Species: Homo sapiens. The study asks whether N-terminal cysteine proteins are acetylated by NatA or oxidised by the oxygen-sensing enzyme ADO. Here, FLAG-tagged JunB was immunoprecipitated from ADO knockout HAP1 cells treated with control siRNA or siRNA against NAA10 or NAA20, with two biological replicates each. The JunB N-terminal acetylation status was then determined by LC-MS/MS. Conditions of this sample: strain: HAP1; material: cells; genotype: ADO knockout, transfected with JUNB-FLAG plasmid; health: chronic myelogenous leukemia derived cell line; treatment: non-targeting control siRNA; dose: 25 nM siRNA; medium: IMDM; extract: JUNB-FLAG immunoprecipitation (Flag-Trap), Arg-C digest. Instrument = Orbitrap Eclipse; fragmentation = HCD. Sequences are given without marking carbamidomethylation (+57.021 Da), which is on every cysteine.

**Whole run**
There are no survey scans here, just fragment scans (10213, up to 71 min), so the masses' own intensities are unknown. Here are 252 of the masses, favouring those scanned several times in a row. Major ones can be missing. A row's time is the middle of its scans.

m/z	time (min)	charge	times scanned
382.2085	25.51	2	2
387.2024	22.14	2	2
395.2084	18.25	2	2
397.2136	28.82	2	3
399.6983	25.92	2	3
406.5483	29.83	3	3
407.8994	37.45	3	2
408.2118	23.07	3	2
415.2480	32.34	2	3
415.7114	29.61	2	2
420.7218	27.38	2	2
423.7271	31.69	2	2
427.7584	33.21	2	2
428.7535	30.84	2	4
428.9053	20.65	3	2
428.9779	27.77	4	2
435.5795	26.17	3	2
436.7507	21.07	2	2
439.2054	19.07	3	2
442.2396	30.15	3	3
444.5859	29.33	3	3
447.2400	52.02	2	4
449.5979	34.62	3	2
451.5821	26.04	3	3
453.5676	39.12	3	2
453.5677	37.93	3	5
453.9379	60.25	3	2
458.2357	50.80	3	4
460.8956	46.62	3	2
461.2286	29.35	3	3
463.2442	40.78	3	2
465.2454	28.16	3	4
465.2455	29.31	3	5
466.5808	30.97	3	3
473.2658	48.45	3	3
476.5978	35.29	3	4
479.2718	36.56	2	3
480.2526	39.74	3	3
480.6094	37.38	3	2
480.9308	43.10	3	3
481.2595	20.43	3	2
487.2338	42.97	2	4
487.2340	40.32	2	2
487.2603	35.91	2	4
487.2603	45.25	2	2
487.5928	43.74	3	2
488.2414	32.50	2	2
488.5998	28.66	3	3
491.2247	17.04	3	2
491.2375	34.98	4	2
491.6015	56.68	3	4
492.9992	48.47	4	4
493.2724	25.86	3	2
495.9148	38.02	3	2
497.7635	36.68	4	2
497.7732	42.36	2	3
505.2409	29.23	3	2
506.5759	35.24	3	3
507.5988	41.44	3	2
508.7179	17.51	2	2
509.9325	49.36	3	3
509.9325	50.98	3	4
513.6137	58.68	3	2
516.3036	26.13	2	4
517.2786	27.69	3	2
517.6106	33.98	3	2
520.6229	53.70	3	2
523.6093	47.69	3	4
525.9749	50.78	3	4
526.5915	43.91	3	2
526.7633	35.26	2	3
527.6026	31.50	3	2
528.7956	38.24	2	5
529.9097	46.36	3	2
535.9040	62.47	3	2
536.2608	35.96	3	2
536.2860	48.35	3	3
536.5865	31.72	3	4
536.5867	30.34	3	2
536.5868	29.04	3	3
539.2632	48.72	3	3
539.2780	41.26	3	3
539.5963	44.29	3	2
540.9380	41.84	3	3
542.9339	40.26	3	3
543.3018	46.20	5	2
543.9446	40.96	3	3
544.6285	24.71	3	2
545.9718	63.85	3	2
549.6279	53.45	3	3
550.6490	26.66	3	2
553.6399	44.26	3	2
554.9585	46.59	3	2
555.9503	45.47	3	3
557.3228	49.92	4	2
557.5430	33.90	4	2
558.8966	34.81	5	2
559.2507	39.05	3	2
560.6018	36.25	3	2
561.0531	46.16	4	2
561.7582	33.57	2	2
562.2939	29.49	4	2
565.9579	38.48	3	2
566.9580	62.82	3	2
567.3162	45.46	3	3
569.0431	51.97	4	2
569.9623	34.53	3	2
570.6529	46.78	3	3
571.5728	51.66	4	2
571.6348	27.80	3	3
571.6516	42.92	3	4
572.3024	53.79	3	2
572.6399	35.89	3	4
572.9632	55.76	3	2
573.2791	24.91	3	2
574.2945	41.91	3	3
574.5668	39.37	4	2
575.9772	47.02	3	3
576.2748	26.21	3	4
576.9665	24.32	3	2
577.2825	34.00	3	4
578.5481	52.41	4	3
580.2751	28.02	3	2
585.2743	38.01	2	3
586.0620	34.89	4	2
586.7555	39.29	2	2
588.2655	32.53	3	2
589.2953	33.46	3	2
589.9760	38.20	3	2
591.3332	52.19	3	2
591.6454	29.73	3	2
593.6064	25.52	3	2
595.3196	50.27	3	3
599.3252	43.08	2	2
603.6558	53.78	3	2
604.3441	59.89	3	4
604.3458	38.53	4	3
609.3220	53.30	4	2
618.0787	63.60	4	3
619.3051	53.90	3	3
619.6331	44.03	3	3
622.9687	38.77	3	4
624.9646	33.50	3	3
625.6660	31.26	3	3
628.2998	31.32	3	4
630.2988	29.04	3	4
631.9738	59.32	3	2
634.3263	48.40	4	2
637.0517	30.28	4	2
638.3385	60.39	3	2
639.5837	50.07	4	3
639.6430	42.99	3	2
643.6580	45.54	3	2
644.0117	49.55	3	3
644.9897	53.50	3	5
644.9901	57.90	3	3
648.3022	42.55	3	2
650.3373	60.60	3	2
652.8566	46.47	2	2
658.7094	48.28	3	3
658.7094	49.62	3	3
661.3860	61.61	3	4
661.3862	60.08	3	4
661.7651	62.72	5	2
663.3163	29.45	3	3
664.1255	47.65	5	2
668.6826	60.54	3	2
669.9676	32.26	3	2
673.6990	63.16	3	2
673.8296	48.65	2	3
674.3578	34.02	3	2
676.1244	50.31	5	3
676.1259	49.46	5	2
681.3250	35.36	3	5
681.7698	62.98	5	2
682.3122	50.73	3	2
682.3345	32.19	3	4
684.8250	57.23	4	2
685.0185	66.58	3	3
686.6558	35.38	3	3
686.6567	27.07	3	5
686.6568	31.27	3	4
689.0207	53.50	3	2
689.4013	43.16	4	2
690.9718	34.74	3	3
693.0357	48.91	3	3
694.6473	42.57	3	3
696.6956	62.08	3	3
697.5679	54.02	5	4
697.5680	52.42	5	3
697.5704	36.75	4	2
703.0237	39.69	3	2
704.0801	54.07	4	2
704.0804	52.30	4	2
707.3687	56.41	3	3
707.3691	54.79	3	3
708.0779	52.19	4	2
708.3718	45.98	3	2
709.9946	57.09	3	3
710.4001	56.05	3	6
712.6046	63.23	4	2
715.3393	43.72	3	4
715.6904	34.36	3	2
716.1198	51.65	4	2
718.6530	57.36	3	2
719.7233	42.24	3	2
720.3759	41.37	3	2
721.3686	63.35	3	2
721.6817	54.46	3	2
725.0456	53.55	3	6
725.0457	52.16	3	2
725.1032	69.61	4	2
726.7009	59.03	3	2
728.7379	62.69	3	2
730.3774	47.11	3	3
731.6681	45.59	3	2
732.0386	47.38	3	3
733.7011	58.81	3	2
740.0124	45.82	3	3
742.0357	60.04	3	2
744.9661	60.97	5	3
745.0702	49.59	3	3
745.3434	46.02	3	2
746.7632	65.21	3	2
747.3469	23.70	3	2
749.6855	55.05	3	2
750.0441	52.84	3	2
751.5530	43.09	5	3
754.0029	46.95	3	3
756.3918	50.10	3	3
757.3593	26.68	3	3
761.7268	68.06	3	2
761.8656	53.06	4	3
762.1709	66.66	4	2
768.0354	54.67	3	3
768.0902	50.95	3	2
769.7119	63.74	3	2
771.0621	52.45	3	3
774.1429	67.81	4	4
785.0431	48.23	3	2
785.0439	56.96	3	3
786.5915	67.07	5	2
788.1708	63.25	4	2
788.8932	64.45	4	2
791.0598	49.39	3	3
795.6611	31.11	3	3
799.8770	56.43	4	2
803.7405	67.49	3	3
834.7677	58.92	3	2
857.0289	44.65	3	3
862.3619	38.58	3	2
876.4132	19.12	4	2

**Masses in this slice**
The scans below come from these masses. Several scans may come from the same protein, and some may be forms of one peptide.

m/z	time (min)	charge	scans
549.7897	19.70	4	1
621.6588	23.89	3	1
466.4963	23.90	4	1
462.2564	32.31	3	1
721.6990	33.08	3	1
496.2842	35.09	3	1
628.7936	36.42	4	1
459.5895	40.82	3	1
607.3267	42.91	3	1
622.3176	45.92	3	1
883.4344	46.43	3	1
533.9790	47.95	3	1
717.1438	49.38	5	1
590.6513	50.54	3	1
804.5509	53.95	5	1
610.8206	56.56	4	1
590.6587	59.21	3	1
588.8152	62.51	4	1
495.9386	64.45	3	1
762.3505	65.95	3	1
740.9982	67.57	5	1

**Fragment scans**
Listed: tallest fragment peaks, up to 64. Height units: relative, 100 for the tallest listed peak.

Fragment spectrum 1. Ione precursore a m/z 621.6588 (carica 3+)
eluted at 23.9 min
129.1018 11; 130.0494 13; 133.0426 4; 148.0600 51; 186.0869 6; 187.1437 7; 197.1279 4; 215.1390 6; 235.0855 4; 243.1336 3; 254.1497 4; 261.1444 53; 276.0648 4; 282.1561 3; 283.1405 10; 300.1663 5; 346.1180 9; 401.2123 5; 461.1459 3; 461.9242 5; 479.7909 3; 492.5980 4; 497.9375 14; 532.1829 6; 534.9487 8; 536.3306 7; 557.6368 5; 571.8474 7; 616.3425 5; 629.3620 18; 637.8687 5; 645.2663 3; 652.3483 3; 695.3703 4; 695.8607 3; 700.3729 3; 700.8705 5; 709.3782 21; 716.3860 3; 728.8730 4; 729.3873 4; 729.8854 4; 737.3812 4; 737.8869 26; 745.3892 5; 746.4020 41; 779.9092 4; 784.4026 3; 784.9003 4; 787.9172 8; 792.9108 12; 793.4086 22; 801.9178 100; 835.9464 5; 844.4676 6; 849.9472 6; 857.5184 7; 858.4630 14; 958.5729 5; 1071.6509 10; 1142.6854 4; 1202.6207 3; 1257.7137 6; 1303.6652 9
Assigned peaks: 130.0494 [y1-H2O], 133.0426 [imm(C(cam))], 148.0600 [y1], 186.0869 [internal GQ], 187.1437 [internal IT-CO], 197.1279 [internal IT-H2O], 215.1390 [internal IT], 243.1336 [y2-H2O], 261.1444 [y2], 276.0648 [internal DC], 282.1561 [b3-H2O], 283.1405 [b3-NH3], 300.1663 [b3], 346.1180 [internal CGQ], 401.2123 [b4], 461.1459 [internal DCGQ], 479.7909 [b9++], 536.3306 [b10++], 571.8474 [b11++], 616.3425 [b6], 629.3620 [b12++], 700.3729 [b13-H2O++], 700.8705 [b13-NH3++], 709.3782 [b13++], 728.8730 [b14-H2O++], 737.8869 [b14++], 792.9108 [b15-H2O++], 793.4086 [b15-NH3++], 801.9178 [b15++], 849.9472 [b16-NH3++], 857.5184 [b8], 858.4630 [b16++], 958.5729 [b9], 1071.6509 [b10], 1142.6854 [b11], 1257.7137 [b12]
Match: NGKTSKKITIADCGQLE
Reliability: 99%
From: Peptidyl-prolyl cis-trans isomerase A (PPIA, P62937)

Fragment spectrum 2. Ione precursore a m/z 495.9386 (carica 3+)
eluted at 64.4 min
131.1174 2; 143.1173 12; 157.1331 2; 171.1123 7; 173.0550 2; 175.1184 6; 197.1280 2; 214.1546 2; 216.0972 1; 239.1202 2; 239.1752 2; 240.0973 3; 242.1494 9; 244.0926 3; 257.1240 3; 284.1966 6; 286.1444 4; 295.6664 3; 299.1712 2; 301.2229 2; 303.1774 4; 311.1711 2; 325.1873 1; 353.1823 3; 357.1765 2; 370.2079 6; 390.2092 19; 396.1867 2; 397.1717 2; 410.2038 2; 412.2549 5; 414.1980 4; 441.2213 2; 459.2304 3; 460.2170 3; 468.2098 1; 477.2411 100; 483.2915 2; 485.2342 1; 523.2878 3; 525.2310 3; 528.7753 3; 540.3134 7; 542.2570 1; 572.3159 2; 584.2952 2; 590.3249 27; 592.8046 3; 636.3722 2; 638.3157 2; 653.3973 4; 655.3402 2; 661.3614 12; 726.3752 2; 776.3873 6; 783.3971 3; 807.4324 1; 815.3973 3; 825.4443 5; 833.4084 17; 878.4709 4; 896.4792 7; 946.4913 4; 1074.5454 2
Assigned peaks: 143.1173 [a2], 171.1123 [b2], 173.0550 [internal GD], 175.1184 [y1], 214.1546 [internal LQ-CO], 216.0972 [internal SQ], 242.1494 [internal LQ], 244.0926 [internal GDA], 257.1240 [internal QQ], 284.1966 [b3], 295.6664 [y5++], 299.1712 [internal QIG], 303.1774 [y2], 357.1765 [internal IGDA], 370.2079 [internal LQQ], 390.2092 [y3], 412.2549 [b4], 414.1980 [internal QIGD], 459.2304 [y4-H2O], 460.2170 [y4-NH3], 477.2411 [y4], 483.2915 [internal LLQQ], 523.2878 [b5-NH3], 528.7753 [y10-H2O++], 540.3134 [b5], 572.3159 [y5-H2O], 590.3249 [y5], 592.8046 [y11-H2O++], 636.3722 [b6-NH3], 653.3973 [b6], 661.3614 [y6], 776.3873 [y7], 807.4324 [b8-H2O], 815.3973 [y8-H2O], 825.4443 [b8], 833.4084 [y8], 878.4709 [b9-H2O], 896.4792 [b9], 946.4913 [y9], 1074.5454 [y10]
Match: GLLQQIGDALSSQR
Reliability: 99%
From: Alpha-1,3-mannosyl-glycoprotein 2-beta-N-acetylglucosaminyltransferase (MGAT1, P26572)

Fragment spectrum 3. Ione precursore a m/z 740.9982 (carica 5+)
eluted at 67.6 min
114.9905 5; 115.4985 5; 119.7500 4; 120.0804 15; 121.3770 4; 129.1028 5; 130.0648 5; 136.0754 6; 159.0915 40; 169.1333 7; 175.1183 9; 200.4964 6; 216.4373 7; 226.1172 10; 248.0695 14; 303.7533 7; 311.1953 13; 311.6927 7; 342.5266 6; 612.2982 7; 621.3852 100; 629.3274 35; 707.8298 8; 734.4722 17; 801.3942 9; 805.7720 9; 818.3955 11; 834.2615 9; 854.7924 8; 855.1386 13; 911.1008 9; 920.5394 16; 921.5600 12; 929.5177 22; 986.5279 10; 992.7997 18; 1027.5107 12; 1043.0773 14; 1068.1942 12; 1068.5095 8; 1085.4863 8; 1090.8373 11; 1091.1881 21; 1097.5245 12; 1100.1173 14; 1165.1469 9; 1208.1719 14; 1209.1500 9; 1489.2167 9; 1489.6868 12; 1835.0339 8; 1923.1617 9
Assigned peaks: 120.0804 [imm(F)], 175.1183 [y1], 612.2982 [b6-NH3], 629.3274 [b6], 929.5177 [y15++], 1027.5107 [b10], 1043.0773 [y17++]
Match: KGESLNPVSDLFSELNISEIQKLKQQLMQVER
Reliability: 60%
Other candidates: anything else (40%)
From: Protein bicaudal D homolog 1 (BICD1, Q96G01), if the peptide is right

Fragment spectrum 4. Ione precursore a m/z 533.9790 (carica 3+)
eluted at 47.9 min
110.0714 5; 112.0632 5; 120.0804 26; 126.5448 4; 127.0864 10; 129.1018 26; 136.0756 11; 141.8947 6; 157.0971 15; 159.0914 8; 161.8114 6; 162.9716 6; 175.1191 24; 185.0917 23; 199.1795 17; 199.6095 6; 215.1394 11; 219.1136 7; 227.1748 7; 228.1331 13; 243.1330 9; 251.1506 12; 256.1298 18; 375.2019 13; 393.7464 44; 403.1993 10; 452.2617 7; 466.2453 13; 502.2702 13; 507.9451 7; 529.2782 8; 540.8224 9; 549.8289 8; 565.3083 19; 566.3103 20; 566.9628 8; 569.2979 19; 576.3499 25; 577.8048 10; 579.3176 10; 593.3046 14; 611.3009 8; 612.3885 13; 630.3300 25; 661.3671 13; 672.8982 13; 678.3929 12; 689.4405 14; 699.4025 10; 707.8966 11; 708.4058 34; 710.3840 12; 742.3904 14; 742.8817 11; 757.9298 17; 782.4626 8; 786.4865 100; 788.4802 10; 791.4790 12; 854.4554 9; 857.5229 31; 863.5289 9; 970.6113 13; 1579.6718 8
Assigned peaks: 120.0804 [imm(F)], 157.0971 [a2], 175.1191 [y1], 185.0917 [b2], 219.1136 [internal AF], 228.1331 [a3], 256.1298 [b3], 375.2019 [a4], 393.7464 [y7++], 403.1993 [b4], 502.2702 [b5], 540.8224 [y10-H2O++], 549.8289 [y10++], 576.3499 [y5], 630.3300 [b6], 672.8982 [y12++], 689.4405 [y6], 786.4865 [y7], 857.5229 [y8], 970.6113 [y9]
Match: SPAFVQLAPLSSKVR
Reliability: 99%
From: Host cell factor 1 (HCFC1, P51610)

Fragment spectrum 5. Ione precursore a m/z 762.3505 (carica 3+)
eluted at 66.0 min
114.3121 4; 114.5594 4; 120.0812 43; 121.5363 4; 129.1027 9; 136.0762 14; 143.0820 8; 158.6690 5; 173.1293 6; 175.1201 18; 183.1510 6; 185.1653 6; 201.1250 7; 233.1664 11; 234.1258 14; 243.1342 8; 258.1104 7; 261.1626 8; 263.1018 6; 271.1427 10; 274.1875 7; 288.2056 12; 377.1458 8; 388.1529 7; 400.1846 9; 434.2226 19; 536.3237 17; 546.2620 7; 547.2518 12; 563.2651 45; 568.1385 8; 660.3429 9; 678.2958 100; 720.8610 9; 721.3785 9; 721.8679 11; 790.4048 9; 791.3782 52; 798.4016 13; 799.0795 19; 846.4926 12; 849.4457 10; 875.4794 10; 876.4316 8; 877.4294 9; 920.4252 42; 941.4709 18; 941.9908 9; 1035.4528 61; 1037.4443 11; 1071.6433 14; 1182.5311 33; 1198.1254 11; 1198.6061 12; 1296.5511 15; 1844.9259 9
Assigned peaks: 120.0812 [imm(F)], 143.0820 [b2], 173.1293 [internal SL-CO], 175.1201 [y1], 201.1250 [internal SL], 233.1664 [internal FL-CO], 243.1342 [internal LE], 258.1104 [internal QE], 261.1626 [internal FL], 271.1427 [b3], 274.1875 [y2], 377.1458 [internal NFD], 400.1846 [b4], 434.2226 [y3], 547.2518 [b5], 563.2651 [y4], 660.3429 [b6], 678.2958 [y5], 791.3782 [y6], 876.4316 [b8], 877.4294 [b8 iso1], 920.4252 [y7], 1035.4528 [y8], 1182.5311 [y9], 1296.5511 [y10]
Match: AAQEFLESLNFDEIDECVR
Reliability: 99%
From: Unconventional myosin-X (MYO10, Q9HD67)

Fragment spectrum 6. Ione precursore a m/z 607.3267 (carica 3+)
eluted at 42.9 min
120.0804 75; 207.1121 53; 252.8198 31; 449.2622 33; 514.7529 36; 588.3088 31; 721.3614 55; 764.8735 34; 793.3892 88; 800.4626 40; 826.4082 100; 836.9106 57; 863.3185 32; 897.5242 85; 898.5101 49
Assigned peaks: 449.2622 [y9++], 800.4626 [y8], 826.4082 [b8], 897.5242 [y9]
Match: EREGPSLGPPPVASALSR
Reliability: 60%
Other candidates: anything else (40%)
From: E3 ubiquitin-protein ligase BRE1B (RNF40, O75150), if the peptide is right

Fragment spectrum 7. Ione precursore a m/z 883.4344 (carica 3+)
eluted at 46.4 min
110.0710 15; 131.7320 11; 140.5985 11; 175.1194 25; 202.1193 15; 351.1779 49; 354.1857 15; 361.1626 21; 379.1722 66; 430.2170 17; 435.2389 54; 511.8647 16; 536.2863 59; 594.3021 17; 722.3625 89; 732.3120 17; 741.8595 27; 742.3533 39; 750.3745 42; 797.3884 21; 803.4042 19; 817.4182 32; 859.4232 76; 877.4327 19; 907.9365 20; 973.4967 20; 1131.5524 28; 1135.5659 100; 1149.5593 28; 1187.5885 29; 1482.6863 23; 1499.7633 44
Assigned peaks: 110.0710 [imm(H)], 175.1194 [y1], 351.1779 [a4], 361.1626 [b4-H2O], 379.1722 [b4], 430.2170 [y6++], 435.2389 [y3], 536.2863 [y4], 594.3021 [y9++], 722.3625 [y5], 741.8595 [y12-NH3++], 750.3745 [y12++], 817.4182 [b8], 859.4232 [y6], 877.4327 [p-H2O+++], 907.9365 [y16-NH3++], 1131.5524 [b12-H2O], 1135.5659 [y20++], 1149.5593 [b12], 1187.5885 [y9], 1499.7633 [y12]
Match: GPSHPLDLGTSSPNTSQIHWTPYR
Reliability: 90%
From: Vinexin (SORBS3, O60504)

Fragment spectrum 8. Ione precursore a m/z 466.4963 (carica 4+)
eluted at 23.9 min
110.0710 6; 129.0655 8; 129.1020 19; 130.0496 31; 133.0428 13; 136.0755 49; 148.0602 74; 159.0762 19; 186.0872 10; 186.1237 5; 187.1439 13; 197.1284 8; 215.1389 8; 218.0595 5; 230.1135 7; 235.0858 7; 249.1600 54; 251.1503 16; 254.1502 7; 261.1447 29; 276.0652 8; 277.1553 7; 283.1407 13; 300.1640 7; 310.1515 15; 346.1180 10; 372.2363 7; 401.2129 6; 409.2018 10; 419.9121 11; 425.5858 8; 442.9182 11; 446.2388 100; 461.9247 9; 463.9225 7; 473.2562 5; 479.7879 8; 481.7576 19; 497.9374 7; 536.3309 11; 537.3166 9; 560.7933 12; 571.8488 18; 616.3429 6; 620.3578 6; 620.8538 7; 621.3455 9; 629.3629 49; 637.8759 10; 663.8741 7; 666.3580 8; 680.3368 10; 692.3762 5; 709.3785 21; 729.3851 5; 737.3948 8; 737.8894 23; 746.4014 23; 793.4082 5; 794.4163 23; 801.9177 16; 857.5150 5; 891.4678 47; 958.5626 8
The same neutral mass as scan 1, at another charge and at about the same time. The peaks in common include that scan's b10++, b11++, b12++, b13++, b14++, b15++, y1 and y2.
Assigned peaks: 130.0496 [y1-H2O], 133.0428 [imm(C(cam))], 148.0602 [y1], 261.1447 [y2], 283.1407 [b3-NH3], 300.1640 [b3], 346.1180 [internal CGQ], 401.2129 [b4], 419.9121 [b12+++], 473.2562 [b13+++], 479.7879 [b9++], 536.3309 [b10++], 571.8488 [b11++], 616.3429 [b6], 620.3578 [b12-H2O++], 620.8538 [b12-NH3++], 629.3629 [b12++], 709.3785 [b13++], 737.8894 [b14++], 793.4082 [b15-NH3++], 801.9177 [b15++], 857.5150 [b8], 958.5626 [b9]
Match: NGKTSKKITIADCGQLE
Reliability: 99%
From: Peptidyl-prolyl cis-trans isomerase A (PPIA, P62937)

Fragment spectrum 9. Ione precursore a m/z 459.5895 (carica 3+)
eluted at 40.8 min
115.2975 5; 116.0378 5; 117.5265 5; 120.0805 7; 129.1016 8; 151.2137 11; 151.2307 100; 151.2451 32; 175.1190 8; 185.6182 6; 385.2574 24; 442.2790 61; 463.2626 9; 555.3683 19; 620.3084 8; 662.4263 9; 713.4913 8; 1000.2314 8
Assigned peaks: 120.0805 [imm(F)], 175.1190 [y1], 385.2574 [y3], 442.2790 [y4], 555.3683 [y5]
Match: EGSVKSFSLGPLR
Reliability: 90%
From: Interferon-induced protein with tetratricopeptide repeats 5 (IFIT5, Q13325)

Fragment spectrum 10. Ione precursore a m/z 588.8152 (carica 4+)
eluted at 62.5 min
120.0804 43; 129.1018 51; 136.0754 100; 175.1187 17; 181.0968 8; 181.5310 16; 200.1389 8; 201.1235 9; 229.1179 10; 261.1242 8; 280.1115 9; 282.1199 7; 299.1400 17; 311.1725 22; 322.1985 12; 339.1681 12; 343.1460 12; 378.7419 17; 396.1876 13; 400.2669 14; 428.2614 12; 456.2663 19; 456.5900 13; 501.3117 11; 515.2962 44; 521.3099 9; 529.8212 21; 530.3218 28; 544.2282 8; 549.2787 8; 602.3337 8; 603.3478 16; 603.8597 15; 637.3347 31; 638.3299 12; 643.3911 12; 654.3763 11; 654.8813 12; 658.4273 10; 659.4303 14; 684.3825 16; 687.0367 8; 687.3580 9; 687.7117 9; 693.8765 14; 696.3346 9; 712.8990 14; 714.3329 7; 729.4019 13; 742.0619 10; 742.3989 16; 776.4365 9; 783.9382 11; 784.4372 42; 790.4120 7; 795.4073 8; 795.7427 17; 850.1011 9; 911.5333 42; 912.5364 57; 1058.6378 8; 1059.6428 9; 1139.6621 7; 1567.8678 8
Assigned peaks: 120.0804 [imm(F)], 175.1187 [y1], 322.1985 [y6++], 378.7419 [y7++], 428.2614 [y4], 515.2962 [y5], 637.3347 [y12++], 643.3911 [y6], 693.8765 [y13++], 696.3346 [b6], 729.4019 [y14++], 784.4372 [y15-H2O++], 1567.8678 [y15-H2O]
Match: DSFKAFAKALGVMDDLKSGVPR
Reliability: 90%
From: Alpha-1,3-mannosyl-glycoprotein 2-beta-N-acetylglucosaminyltransferase (MGAT1, P26572)

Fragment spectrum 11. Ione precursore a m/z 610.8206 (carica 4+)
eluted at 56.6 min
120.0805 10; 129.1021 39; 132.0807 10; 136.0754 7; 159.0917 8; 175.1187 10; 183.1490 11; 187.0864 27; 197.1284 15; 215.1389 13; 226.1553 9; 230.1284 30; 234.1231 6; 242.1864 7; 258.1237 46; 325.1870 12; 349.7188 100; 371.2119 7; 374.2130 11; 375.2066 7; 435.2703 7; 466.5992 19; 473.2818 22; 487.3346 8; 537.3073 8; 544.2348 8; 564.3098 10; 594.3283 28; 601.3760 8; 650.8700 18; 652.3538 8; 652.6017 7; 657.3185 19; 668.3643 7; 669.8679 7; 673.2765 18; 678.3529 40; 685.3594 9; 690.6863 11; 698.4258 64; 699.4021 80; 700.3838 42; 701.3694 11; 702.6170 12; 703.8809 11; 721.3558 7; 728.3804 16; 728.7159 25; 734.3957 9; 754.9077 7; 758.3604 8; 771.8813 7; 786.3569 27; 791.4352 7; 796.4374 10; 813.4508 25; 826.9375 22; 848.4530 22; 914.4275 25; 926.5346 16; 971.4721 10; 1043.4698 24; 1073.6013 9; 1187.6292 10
Assigned peaks: 120.0805 [imm(F)], 159.0917 [imm(W)], 175.1187 [y1], 226.1553 [internal PK], 230.1284 [a2], 242.1864 [internal LK], 258.1237 [b2], 325.1870 [internal PLN], 349.7188 [y6++], 371.2119 [b3], 374.2130 [y3], 466.5992 [y12+++], 473.2818 [y4], 537.3073 [y9++], 594.3283 [y10++], 601.3760 [y5], 650.8700 [y11++], 685.3594 [b6], 690.6863 [y19+++], 698.4258 [y6], 699.4021 [y12++], 728.3804 [y20+++], 728.7159 [y20+++ iso1], 754.9077 [y13-H2O++], 796.4374 [y7-NH3], 813.4508 [y7], 914.4275 [b9], 926.5346 [y8], 971.4721 [y18++], 1043.4698 [b10], 1073.6013 [y9]
Match: AWLKEGGGDEPLNFLDPKVAQR
Reliability: 99%
From: RRP12-like protein (RRP12, Q5JTH9)

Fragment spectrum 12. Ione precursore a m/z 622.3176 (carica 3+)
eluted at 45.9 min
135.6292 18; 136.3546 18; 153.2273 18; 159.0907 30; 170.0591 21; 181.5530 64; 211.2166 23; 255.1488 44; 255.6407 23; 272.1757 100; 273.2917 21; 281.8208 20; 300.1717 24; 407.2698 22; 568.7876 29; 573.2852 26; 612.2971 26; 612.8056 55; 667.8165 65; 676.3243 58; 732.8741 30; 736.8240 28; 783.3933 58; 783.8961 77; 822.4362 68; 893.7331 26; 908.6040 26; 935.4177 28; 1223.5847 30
Assigned peaks: 159.0907 [imm(W)], 272.1757 [a2], 300.1717 [b2], 568.7876 [y10++], 612.2971 [y11++], 667.8165 [y12-NH3++], 676.3243 [y12++], 732.8741 [y13++], 783.3933 [y14++], 783.8961 [y14++ iso1], 822.4362 [y7], 1223.5847 [y11]
Match: WLTIQSGEQPYKMAGR
Reliability: 90%
From: NADH dehydrogenase [ubiquinone] iron-sulfur protein 5 (NDUFS5, O43920)

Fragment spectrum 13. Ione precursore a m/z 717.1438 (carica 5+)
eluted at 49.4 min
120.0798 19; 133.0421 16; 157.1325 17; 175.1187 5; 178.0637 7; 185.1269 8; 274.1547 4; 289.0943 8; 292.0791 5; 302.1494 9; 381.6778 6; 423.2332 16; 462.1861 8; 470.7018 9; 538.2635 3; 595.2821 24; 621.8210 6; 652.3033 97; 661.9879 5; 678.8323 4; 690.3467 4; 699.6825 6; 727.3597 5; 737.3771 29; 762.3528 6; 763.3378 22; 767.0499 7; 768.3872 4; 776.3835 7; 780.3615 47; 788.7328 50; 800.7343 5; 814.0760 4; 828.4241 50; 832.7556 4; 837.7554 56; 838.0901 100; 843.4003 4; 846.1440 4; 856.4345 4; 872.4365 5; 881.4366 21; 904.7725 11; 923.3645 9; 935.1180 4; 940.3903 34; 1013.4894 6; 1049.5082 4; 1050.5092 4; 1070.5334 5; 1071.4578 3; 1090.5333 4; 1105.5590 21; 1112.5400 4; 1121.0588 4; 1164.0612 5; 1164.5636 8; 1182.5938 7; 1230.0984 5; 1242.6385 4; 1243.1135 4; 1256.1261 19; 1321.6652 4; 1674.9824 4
Assigned peaks: 120.0798 [imm(F)], 133.0421 [imm(C(cam))], 157.1325 [a2], 175.1187 [y1], 185.1269 [b2], 289.0943 [internal CQ], 292.0791 [internal MC], 302.1494 [internal PGF], 381.6778 [y7-H2O++], 423.2332 [y3], 462.1861 [y8-NH3++], 470.7018 [y8++], 538.2635 [y4], 595.2821 [y5], 652.3033 [y6], 661.9879 [b18+++], 699.6825 [b19+++], 727.3597 [b8-NH3], 737.3771 [b20+++], 762.3528 [y7-H2O], 763.3378 [y7-NH3], 780.3615 [y7], 788.7328 [b22+++], 837.7554 [b23+++], 838.0901 [b23+++ iso1], 881.4366 [b24+++], 923.3645 [y8-NH3], 940.3903 [y8], 1105.5590 [b20++], 1182.5938 [b22++], 1256.1261 [b23++], 1321.6652 [b24++]
Match: ALSTGEKGFGYKGSCFHRIIPGFMCQGGDFTR
Reliability: 90%
From: Peptidyl-prolyl cis-trans isomerase A (PPIA, P62937)

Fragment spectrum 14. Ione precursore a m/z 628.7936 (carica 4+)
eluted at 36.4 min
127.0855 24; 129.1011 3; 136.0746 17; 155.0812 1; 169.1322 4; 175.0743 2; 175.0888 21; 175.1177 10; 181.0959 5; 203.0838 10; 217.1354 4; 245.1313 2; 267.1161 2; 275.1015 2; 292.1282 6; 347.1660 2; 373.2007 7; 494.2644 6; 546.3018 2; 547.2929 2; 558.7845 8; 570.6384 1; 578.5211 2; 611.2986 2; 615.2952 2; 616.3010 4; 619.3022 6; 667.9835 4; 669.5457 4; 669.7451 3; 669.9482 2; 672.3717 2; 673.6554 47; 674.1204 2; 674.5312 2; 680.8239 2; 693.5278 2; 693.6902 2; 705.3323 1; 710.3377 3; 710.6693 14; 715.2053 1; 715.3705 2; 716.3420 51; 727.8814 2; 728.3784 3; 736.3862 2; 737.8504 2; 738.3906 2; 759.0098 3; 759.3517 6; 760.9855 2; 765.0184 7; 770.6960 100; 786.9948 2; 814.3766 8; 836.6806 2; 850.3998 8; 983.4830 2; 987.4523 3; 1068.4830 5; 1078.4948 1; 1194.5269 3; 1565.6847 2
Assigned peaks: 136.0746 [imm(Y)], 175.0888 [a2], 175.1177 [y1], 203.0838 [b2], 292.1282 [internal YQ], 347.1660 [y3], 373.2007 [y6++], 494.2644 [y8++], 558.7845 [y9++], 616.3010 [y10++], 619.3022 [y15+++], 673.6554 [y16+++], 680.8239 [y11++], 716.3420 [y17+++], 728.3784 [y6-NH3], 737.8504 [y12++], 770.6960 [y18+++], 814.3766 [y19+++], 850.3998 [y14++]
Match: AMYQYRPQNEDELELREGDR
Reliability: 99%
From: Vinexin (SORBS3, O60504)

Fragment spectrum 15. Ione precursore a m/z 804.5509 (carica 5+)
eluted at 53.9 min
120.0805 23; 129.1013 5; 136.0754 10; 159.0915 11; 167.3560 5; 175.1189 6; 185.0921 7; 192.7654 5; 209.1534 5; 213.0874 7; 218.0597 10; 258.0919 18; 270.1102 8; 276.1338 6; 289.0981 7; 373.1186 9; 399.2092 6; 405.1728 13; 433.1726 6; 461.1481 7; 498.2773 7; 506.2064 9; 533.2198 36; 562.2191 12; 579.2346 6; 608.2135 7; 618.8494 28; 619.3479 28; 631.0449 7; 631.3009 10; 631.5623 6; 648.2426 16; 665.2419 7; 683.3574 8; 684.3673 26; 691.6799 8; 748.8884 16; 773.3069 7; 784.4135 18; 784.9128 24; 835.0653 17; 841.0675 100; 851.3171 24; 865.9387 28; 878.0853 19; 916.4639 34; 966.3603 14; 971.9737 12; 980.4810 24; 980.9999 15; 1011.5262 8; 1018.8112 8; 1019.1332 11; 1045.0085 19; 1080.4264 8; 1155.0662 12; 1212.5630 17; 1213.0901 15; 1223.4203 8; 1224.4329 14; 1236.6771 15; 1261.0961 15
Assigned peaks: 120.0805 [imm(F)], 136.0754 [imm(Y)], 159.0915 [imm(W)], 175.1189 [y1], 185.0921 [internal DP-CO], 213.0874 [internal DP], 218.0597 [b2], 258.0919 [internal PC], 270.1102 [internal PDG], 276.1338 [internal FQ], 289.0981 [internal CQ], 373.1186 [internal DPC], 399.2092 [y3], 433.1726 [internal PDGY], 461.1481 [b4], 498.2773 [y4], 506.2064 [internal DFGW], 533.2198 [internal PCFQ], 562.2191 [internal PDGYE], 608.2135 [b5], 618.8494 [y11++], 619.3479 [y11++ iso1], 665.2419 [b6], 683.3574 [y6], 684.3673 [y12++], 748.8884 [y13++], 784.4135 [y14++], 784.9128 [y14++ iso1], 841.0675 [y22+++], 851.3171 [b7], 865.9387 [y15++], 916.4639 [y16++], 966.3603 [b8], 971.9737 [y17-NH3++], 980.4810 [y17++], 1011.5262 [y9], 1045.0085 [y18++], 1155.0662 [y20++], 1212.5630 [y21++], 1223.4203 [b10], 1236.6771 [y11], 1261.0961 [y22++]
Match: GCQDFGWDPCFQPDGYEQTYAEMPKAEKNAVSHR
Reliability: 99%
From: Inosine triphosphate pyrophosphatase (ITPA, Q9BY32)

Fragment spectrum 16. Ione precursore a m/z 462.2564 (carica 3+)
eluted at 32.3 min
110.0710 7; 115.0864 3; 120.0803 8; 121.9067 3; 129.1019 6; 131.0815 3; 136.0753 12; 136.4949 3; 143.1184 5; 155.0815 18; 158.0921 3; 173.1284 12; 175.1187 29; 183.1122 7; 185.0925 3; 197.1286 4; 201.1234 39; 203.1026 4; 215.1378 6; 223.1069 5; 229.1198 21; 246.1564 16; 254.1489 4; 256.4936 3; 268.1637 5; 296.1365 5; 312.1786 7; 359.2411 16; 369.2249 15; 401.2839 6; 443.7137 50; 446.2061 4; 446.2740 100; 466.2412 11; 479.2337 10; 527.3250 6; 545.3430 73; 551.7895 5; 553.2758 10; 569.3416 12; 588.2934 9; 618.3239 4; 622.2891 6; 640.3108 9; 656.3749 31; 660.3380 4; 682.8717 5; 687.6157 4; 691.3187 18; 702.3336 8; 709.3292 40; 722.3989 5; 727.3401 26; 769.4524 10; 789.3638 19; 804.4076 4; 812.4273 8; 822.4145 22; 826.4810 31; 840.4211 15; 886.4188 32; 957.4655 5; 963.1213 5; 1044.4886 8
Assigned peaks: 110.0710 [imm(H)], 143.1184 [a2], 158.0921 [y1-NH3], 173.1284 [internal IS-CO], 175.1187 [y1], 183.1122 [internal IS-H2O], 201.1234 [internal IS], 246.1564 [y2], 296.1365 [internal SHA], 359.2411 [y3], 446.2740 [y4], 466.2412 [b5], 527.3250 [y5-H2O], 545.3430 [y5], 553.2758 [b6], 622.2891 [b7-H2O], 640.3108 [b7], 709.3292 [b8-H2O], 727.3401 [b8], 812.4273 [a9], 822.4145 [b9-H2O], 840.4211 [b9]
Match: GISHASSSIVSLAR
Reliability: 99%
From: OTU domain-containing protein 7B (OTUD7B, Q6GQQ9)

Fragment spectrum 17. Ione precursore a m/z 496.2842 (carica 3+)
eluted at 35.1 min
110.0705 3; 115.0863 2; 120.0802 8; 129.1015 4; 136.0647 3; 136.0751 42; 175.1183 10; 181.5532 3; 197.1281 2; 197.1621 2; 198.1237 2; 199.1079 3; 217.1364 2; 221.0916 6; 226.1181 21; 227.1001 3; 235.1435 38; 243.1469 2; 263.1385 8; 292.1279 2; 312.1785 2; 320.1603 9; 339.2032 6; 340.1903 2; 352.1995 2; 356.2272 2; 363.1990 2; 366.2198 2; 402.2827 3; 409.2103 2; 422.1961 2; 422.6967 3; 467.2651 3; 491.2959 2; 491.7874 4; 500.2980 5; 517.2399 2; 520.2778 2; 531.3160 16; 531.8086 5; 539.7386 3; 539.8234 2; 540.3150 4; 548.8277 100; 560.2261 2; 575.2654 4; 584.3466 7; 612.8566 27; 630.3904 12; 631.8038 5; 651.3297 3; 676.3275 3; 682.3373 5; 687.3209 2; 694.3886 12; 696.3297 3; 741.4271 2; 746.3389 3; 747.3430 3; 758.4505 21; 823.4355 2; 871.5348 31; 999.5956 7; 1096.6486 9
Assigned peaks: 136.0751 [imm(Y)], 175.1183 [y1], 198.1237 [internal PQ-CO], 221.0916 [internal YG], 226.1181 [internal PQ], 235.1435 [a2], 263.1385 [b2], 292.1279 [internal YGA], 320.1603 [b3], 339.2032 [internal PQL], 402.2827 [y3], 491.2959 [y8-H2O++], 491.7874 [y8-NH3++], 500.2980 [y8++], 539.8234 [y9-H2O++], 540.3150 [y9-NH3++], 548.8277 [y9++], 584.3466 [y10++], 612.8566 [y11++], 630.3904 [y5], 694.3886 [y12++], 741.4271 [y6-NH3], 758.4505 [y6], 871.5348 [y7], 999.5956 [y8], 1096.6486 [y9]
Match: VYGAPQLQVEKVR
Reliability: 99%
From: Alpha-1,3-mannosyl-glycoprotein 2-beta-N-acetylglucosaminyltransferase (MGAT1, P26572)

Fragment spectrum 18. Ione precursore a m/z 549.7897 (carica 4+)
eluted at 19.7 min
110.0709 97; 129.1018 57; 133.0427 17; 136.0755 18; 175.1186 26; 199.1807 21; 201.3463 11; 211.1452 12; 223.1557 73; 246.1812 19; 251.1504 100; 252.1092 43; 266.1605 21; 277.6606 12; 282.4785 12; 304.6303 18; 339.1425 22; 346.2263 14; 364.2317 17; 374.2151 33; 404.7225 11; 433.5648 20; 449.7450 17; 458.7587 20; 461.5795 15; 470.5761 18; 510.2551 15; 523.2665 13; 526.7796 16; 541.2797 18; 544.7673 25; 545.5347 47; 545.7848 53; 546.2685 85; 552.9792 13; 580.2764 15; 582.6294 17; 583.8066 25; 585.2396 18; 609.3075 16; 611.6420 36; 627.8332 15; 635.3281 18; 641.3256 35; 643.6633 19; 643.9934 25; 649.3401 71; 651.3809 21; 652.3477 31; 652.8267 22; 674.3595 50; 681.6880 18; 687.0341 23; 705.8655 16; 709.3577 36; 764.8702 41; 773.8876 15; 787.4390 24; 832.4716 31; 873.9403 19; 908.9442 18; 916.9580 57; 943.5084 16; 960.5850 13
Assigned peaks: 110.0709 [imm(H)], 175.1186 [y1], 223.1557 [a2], 251.1504 [b2], 252.1092 [internal NH], 346.2263 [b3-H2O], 364.2317 [b3], 374.2151 [y3], 449.7450 [y8-NH3++], 470.5761 [b12+++], 526.7796 [y9++], 545.5347 [p-NH3++++], 545.7848 [p-NH3++++ iso1], 546.2685 [y5], 582.6294 [y15+++], 583.8066 [y10++], 611.6420 [y16+++], 641.3256 [b11++], 649.3401 [y17+++], 651.3809 [b6], 674.3595 [y6], 687.0341 [y18+++], 709.3577 [y12++], 764.8702 [y13-NH3++], 787.4390 [y7], 916.9580 [y16++]
Match: HLISSLQNHNHQLKGDAQR
Reliability: 99%
From: E3 ubiquitin-protein ligase BRE1B (RNF40, O75150)

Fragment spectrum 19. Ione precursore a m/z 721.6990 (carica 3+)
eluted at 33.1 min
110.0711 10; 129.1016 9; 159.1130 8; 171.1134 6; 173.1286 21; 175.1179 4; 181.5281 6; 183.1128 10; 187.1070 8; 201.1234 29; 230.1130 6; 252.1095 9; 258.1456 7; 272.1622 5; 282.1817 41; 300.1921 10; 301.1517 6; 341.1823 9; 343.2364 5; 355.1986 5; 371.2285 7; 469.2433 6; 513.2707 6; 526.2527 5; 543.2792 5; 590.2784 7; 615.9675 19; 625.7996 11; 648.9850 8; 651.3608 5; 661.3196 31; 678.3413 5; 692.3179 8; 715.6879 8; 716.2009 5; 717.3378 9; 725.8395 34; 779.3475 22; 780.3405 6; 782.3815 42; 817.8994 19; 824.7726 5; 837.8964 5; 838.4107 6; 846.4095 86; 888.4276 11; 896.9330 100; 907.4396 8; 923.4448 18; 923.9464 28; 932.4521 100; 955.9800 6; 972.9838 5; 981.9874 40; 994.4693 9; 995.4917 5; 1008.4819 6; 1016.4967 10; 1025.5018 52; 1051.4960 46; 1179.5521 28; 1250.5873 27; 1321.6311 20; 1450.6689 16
Assigned peaks: 159.1130 [internal SV-CO], 171.1134 [internal VA], 173.1286 [a2], 175.1179 [y1], 183.1128 [b2-H2O], 187.1070 [internal SV], 201.1234 [b2], 230.1130 [internal QT], 258.1456 [internal SVA], 272.1622 [internal VAT], 282.1817 [b3-H2O], 300.1921 [b3], 301.1517 [internal ATGA], 343.2364 [a4], 371.2285 [b4], 526.2527 [y9++], 590.2784 [y10++], 625.7996 [y11++], 661.3196 [y12++], 692.3179 [y5], 725.8395 [y13++], 779.3475 [y6], 782.3815 [y14++], 817.8994 [y15++], 837.8964 [y16-NH3++], 846.4095 [y16++], 888.4276 [y17-NH3++], 896.9330 [y17++], 907.4396 [y7], 923.4448 [y18-H2O++], 923.9464 [y18-NH3++], 932.4521 [y18++], 972.9838 [y19-H2O++], 981.9874 [y19++], 994.4693 [y8], 1016.4967 [y20-H2O++], 1025.5018 [y20++], 1051.4960 [y9], 1179.5521 [y10], 1250.5873 [y11], 1321.6311 [y12], 1450.6689 [y13]
Match: ISVATGALEAAQGSKSQCQTR
Reliability: 99%
From: Host cell factor 1 (HCFC1, P51610)

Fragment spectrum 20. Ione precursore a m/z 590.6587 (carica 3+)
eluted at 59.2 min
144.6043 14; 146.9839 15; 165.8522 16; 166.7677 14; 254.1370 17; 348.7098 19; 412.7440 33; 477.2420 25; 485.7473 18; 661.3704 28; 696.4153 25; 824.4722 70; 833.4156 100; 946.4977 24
Relative to scan 2, the neutral mass is about 284.16 Da heavier. Recurring here: that scan's y4, y6, y8 and y9. Moved by the same mass: scan 2's b4 to 696.4153 (b6 here), b5 to 824.4722 (b7 here).
Assigned peaks: 348.7098 [b6++], 412.7440 [b7++], 477.2420 [y4], 661.3704 [y6], 696.4153 [b6], 824.4722 [b7], 833.4156 [y8], 946.4977 [y9]
Match: QRGLLQQIGDALSSQR
Reliability: 90%
From: Alpha-1,3-mannosyl-glycoprotein 2-beta-N-acetylglucosaminyltransferase (MGAT1, P26572)

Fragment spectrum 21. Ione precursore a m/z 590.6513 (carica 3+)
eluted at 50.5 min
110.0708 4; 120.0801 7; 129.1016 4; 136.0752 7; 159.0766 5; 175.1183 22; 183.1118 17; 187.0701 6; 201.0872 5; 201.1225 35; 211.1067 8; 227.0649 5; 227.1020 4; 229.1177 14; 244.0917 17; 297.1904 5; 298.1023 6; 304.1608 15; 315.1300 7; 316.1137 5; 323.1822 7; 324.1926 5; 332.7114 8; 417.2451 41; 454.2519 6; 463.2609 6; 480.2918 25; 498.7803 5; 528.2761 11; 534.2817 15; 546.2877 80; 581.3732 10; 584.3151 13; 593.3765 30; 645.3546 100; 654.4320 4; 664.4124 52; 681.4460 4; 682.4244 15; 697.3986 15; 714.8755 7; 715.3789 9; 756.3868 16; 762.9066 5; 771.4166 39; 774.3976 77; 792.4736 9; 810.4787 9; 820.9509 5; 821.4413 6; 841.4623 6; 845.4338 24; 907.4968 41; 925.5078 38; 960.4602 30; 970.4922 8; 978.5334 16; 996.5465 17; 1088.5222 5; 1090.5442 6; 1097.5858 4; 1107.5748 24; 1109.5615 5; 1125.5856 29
Assigned peaks: 159.0766 [internal DA-CO], 175.1183 [y1], 187.0701 [internal DA], 201.0872 [internal AE], 201.1225 [a2], 211.1067 [b2-H2O], 229.1177 [b2], 244.0917 [internal QD], 297.1904 [b5-H2O++], 298.1023 [internal DAE-H2O], 304.1608 [y2], 315.1300 [internal AQD], 316.1137 [internal DAE], 323.1822 [y5++], 324.1926 [b3-H2O], 332.7114 [b6-H2O++], 417.2451 [y3], 454.2519 [b8-H2O++], 463.2609 [b8++], 480.2918 [b4-H2O], 498.7803 [b9++], 528.2761 [y4-H2O], 546.2877 [y4], 593.3765 [b5-H2O], 645.3546 [y5], 654.4320 [a6], 664.4124 [b6-H2O], 682.4244 [b6], 714.8755 [y12++], 715.3789 [y12++ iso1], 756.3868 [y6-H2O], 762.9066 [y13-NH3++], 771.4166 [y13++], 774.3976 [y6], 792.4736 [b7-H2O], 810.4787 [b7], 820.9509 [y14++], 845.4338 [y7], 907.4968 [b8-H2O], 925.5078 [b8], 960.4602 [y8], 978.5334 [b9-H2O], 996.5465 [b9], 1088.5222 [y9], 1097.5858 [a10], 1107.5748 [b10-H2O], 1125.5856 [b10]
Match: EVIRLAQDAEVELER
Reliability: 99%
From: Alpha-1,3-mannosyl-glycoprotein 2-beta-N-acetylglucosaminyltransferase (MGAT1, P26572)

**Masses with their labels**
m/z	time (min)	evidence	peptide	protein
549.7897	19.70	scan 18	HLISSLQNHNHQLKGDAQR	RNF40
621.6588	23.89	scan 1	NGKTSKKITIADCGQLE	PPIA
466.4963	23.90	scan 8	NGKTSKKITIADCGQLE	PPIA
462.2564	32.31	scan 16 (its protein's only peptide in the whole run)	GISHASSSIVSLAR	OTUD7B (rests on one peptide)
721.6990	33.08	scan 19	ISVATGALEAAQGSKSQCQTR	HCFC1
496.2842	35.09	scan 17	VYGAPQLQVEKVR	MGAT1
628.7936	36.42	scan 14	AMYQYRPQNEDELELREGDR	SORBS3
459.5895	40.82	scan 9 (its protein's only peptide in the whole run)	EGSVKSFSLGPLR	IFIT5 (rests on one peptide)
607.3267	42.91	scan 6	EREGPSLGPPPVASALSR (uncertain)	RNF40, if the peptide is right
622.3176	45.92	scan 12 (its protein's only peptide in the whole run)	WLTIQSGEQPYKMAGR	NDUFS5 (rests on one peptide)
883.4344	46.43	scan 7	GPSHPLDLGTSSPNTSQIHWTPYR	SORBS3
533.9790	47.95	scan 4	SPAFVQLAPLSSKVR	HCFC1
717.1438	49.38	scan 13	ALSTGEKGFGYKGSCFHRIIPGFMCQGGDFTR	PPIA
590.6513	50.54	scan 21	EVIRLAQDAEVELER	MGAT1
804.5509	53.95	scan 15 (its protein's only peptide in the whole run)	GCQDFGWDPCFQPDGYEQTYAEMPKAEKNAVSHR	ITPA (rests on one peptide)
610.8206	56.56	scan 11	AWLKEGGGDEPLNFLDPKVAQR	RRP12
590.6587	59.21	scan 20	QRGLLQQIGDALSSQR	MGAT1
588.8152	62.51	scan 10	DSFKAFAKALGVMDDLKSGVPR	MGAT1
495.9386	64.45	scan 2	GLLQQIGDALSSQR	MGAT1
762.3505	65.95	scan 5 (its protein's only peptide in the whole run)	AAQEFLESLNFDEIDECVR	MYO10 (rests on one peptide)
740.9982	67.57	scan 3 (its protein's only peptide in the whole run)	KGESLNPVSDLFSELNISEIQKLKQQLMQVER (uncertain)	BICD1, if the peptide is right (rests on one peptide)

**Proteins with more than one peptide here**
- Scans 1, 8 and 13: 2 peptides of Peptidyl-prolyl cis-trans isomerase A (PPIA, P62937). These scans cover residues 38-69 and 149-165 of its 165 residues.
- Scans 2, 10, 17, 20 and 21: 5 peptides of Alpha-1,3-mannosyl-glycoprotein 2-beta-N-acetylglucosaminyltransferase (MGAT1, P26572). These scans cover residues 53-83, 362-374 and 392-413 of its 445 residues.
- Scans 4 and 19: 2 peptides of Host cell factor 1 (HCFC1, P51610). These scans cover residues 1149-1169 and 1205-1219 of its 2035 residues.
- Scans 7 and 14: 2 peptides of Vinexin (SORBS3, O60504). These scans cover residues 595-638 of its 671 residues.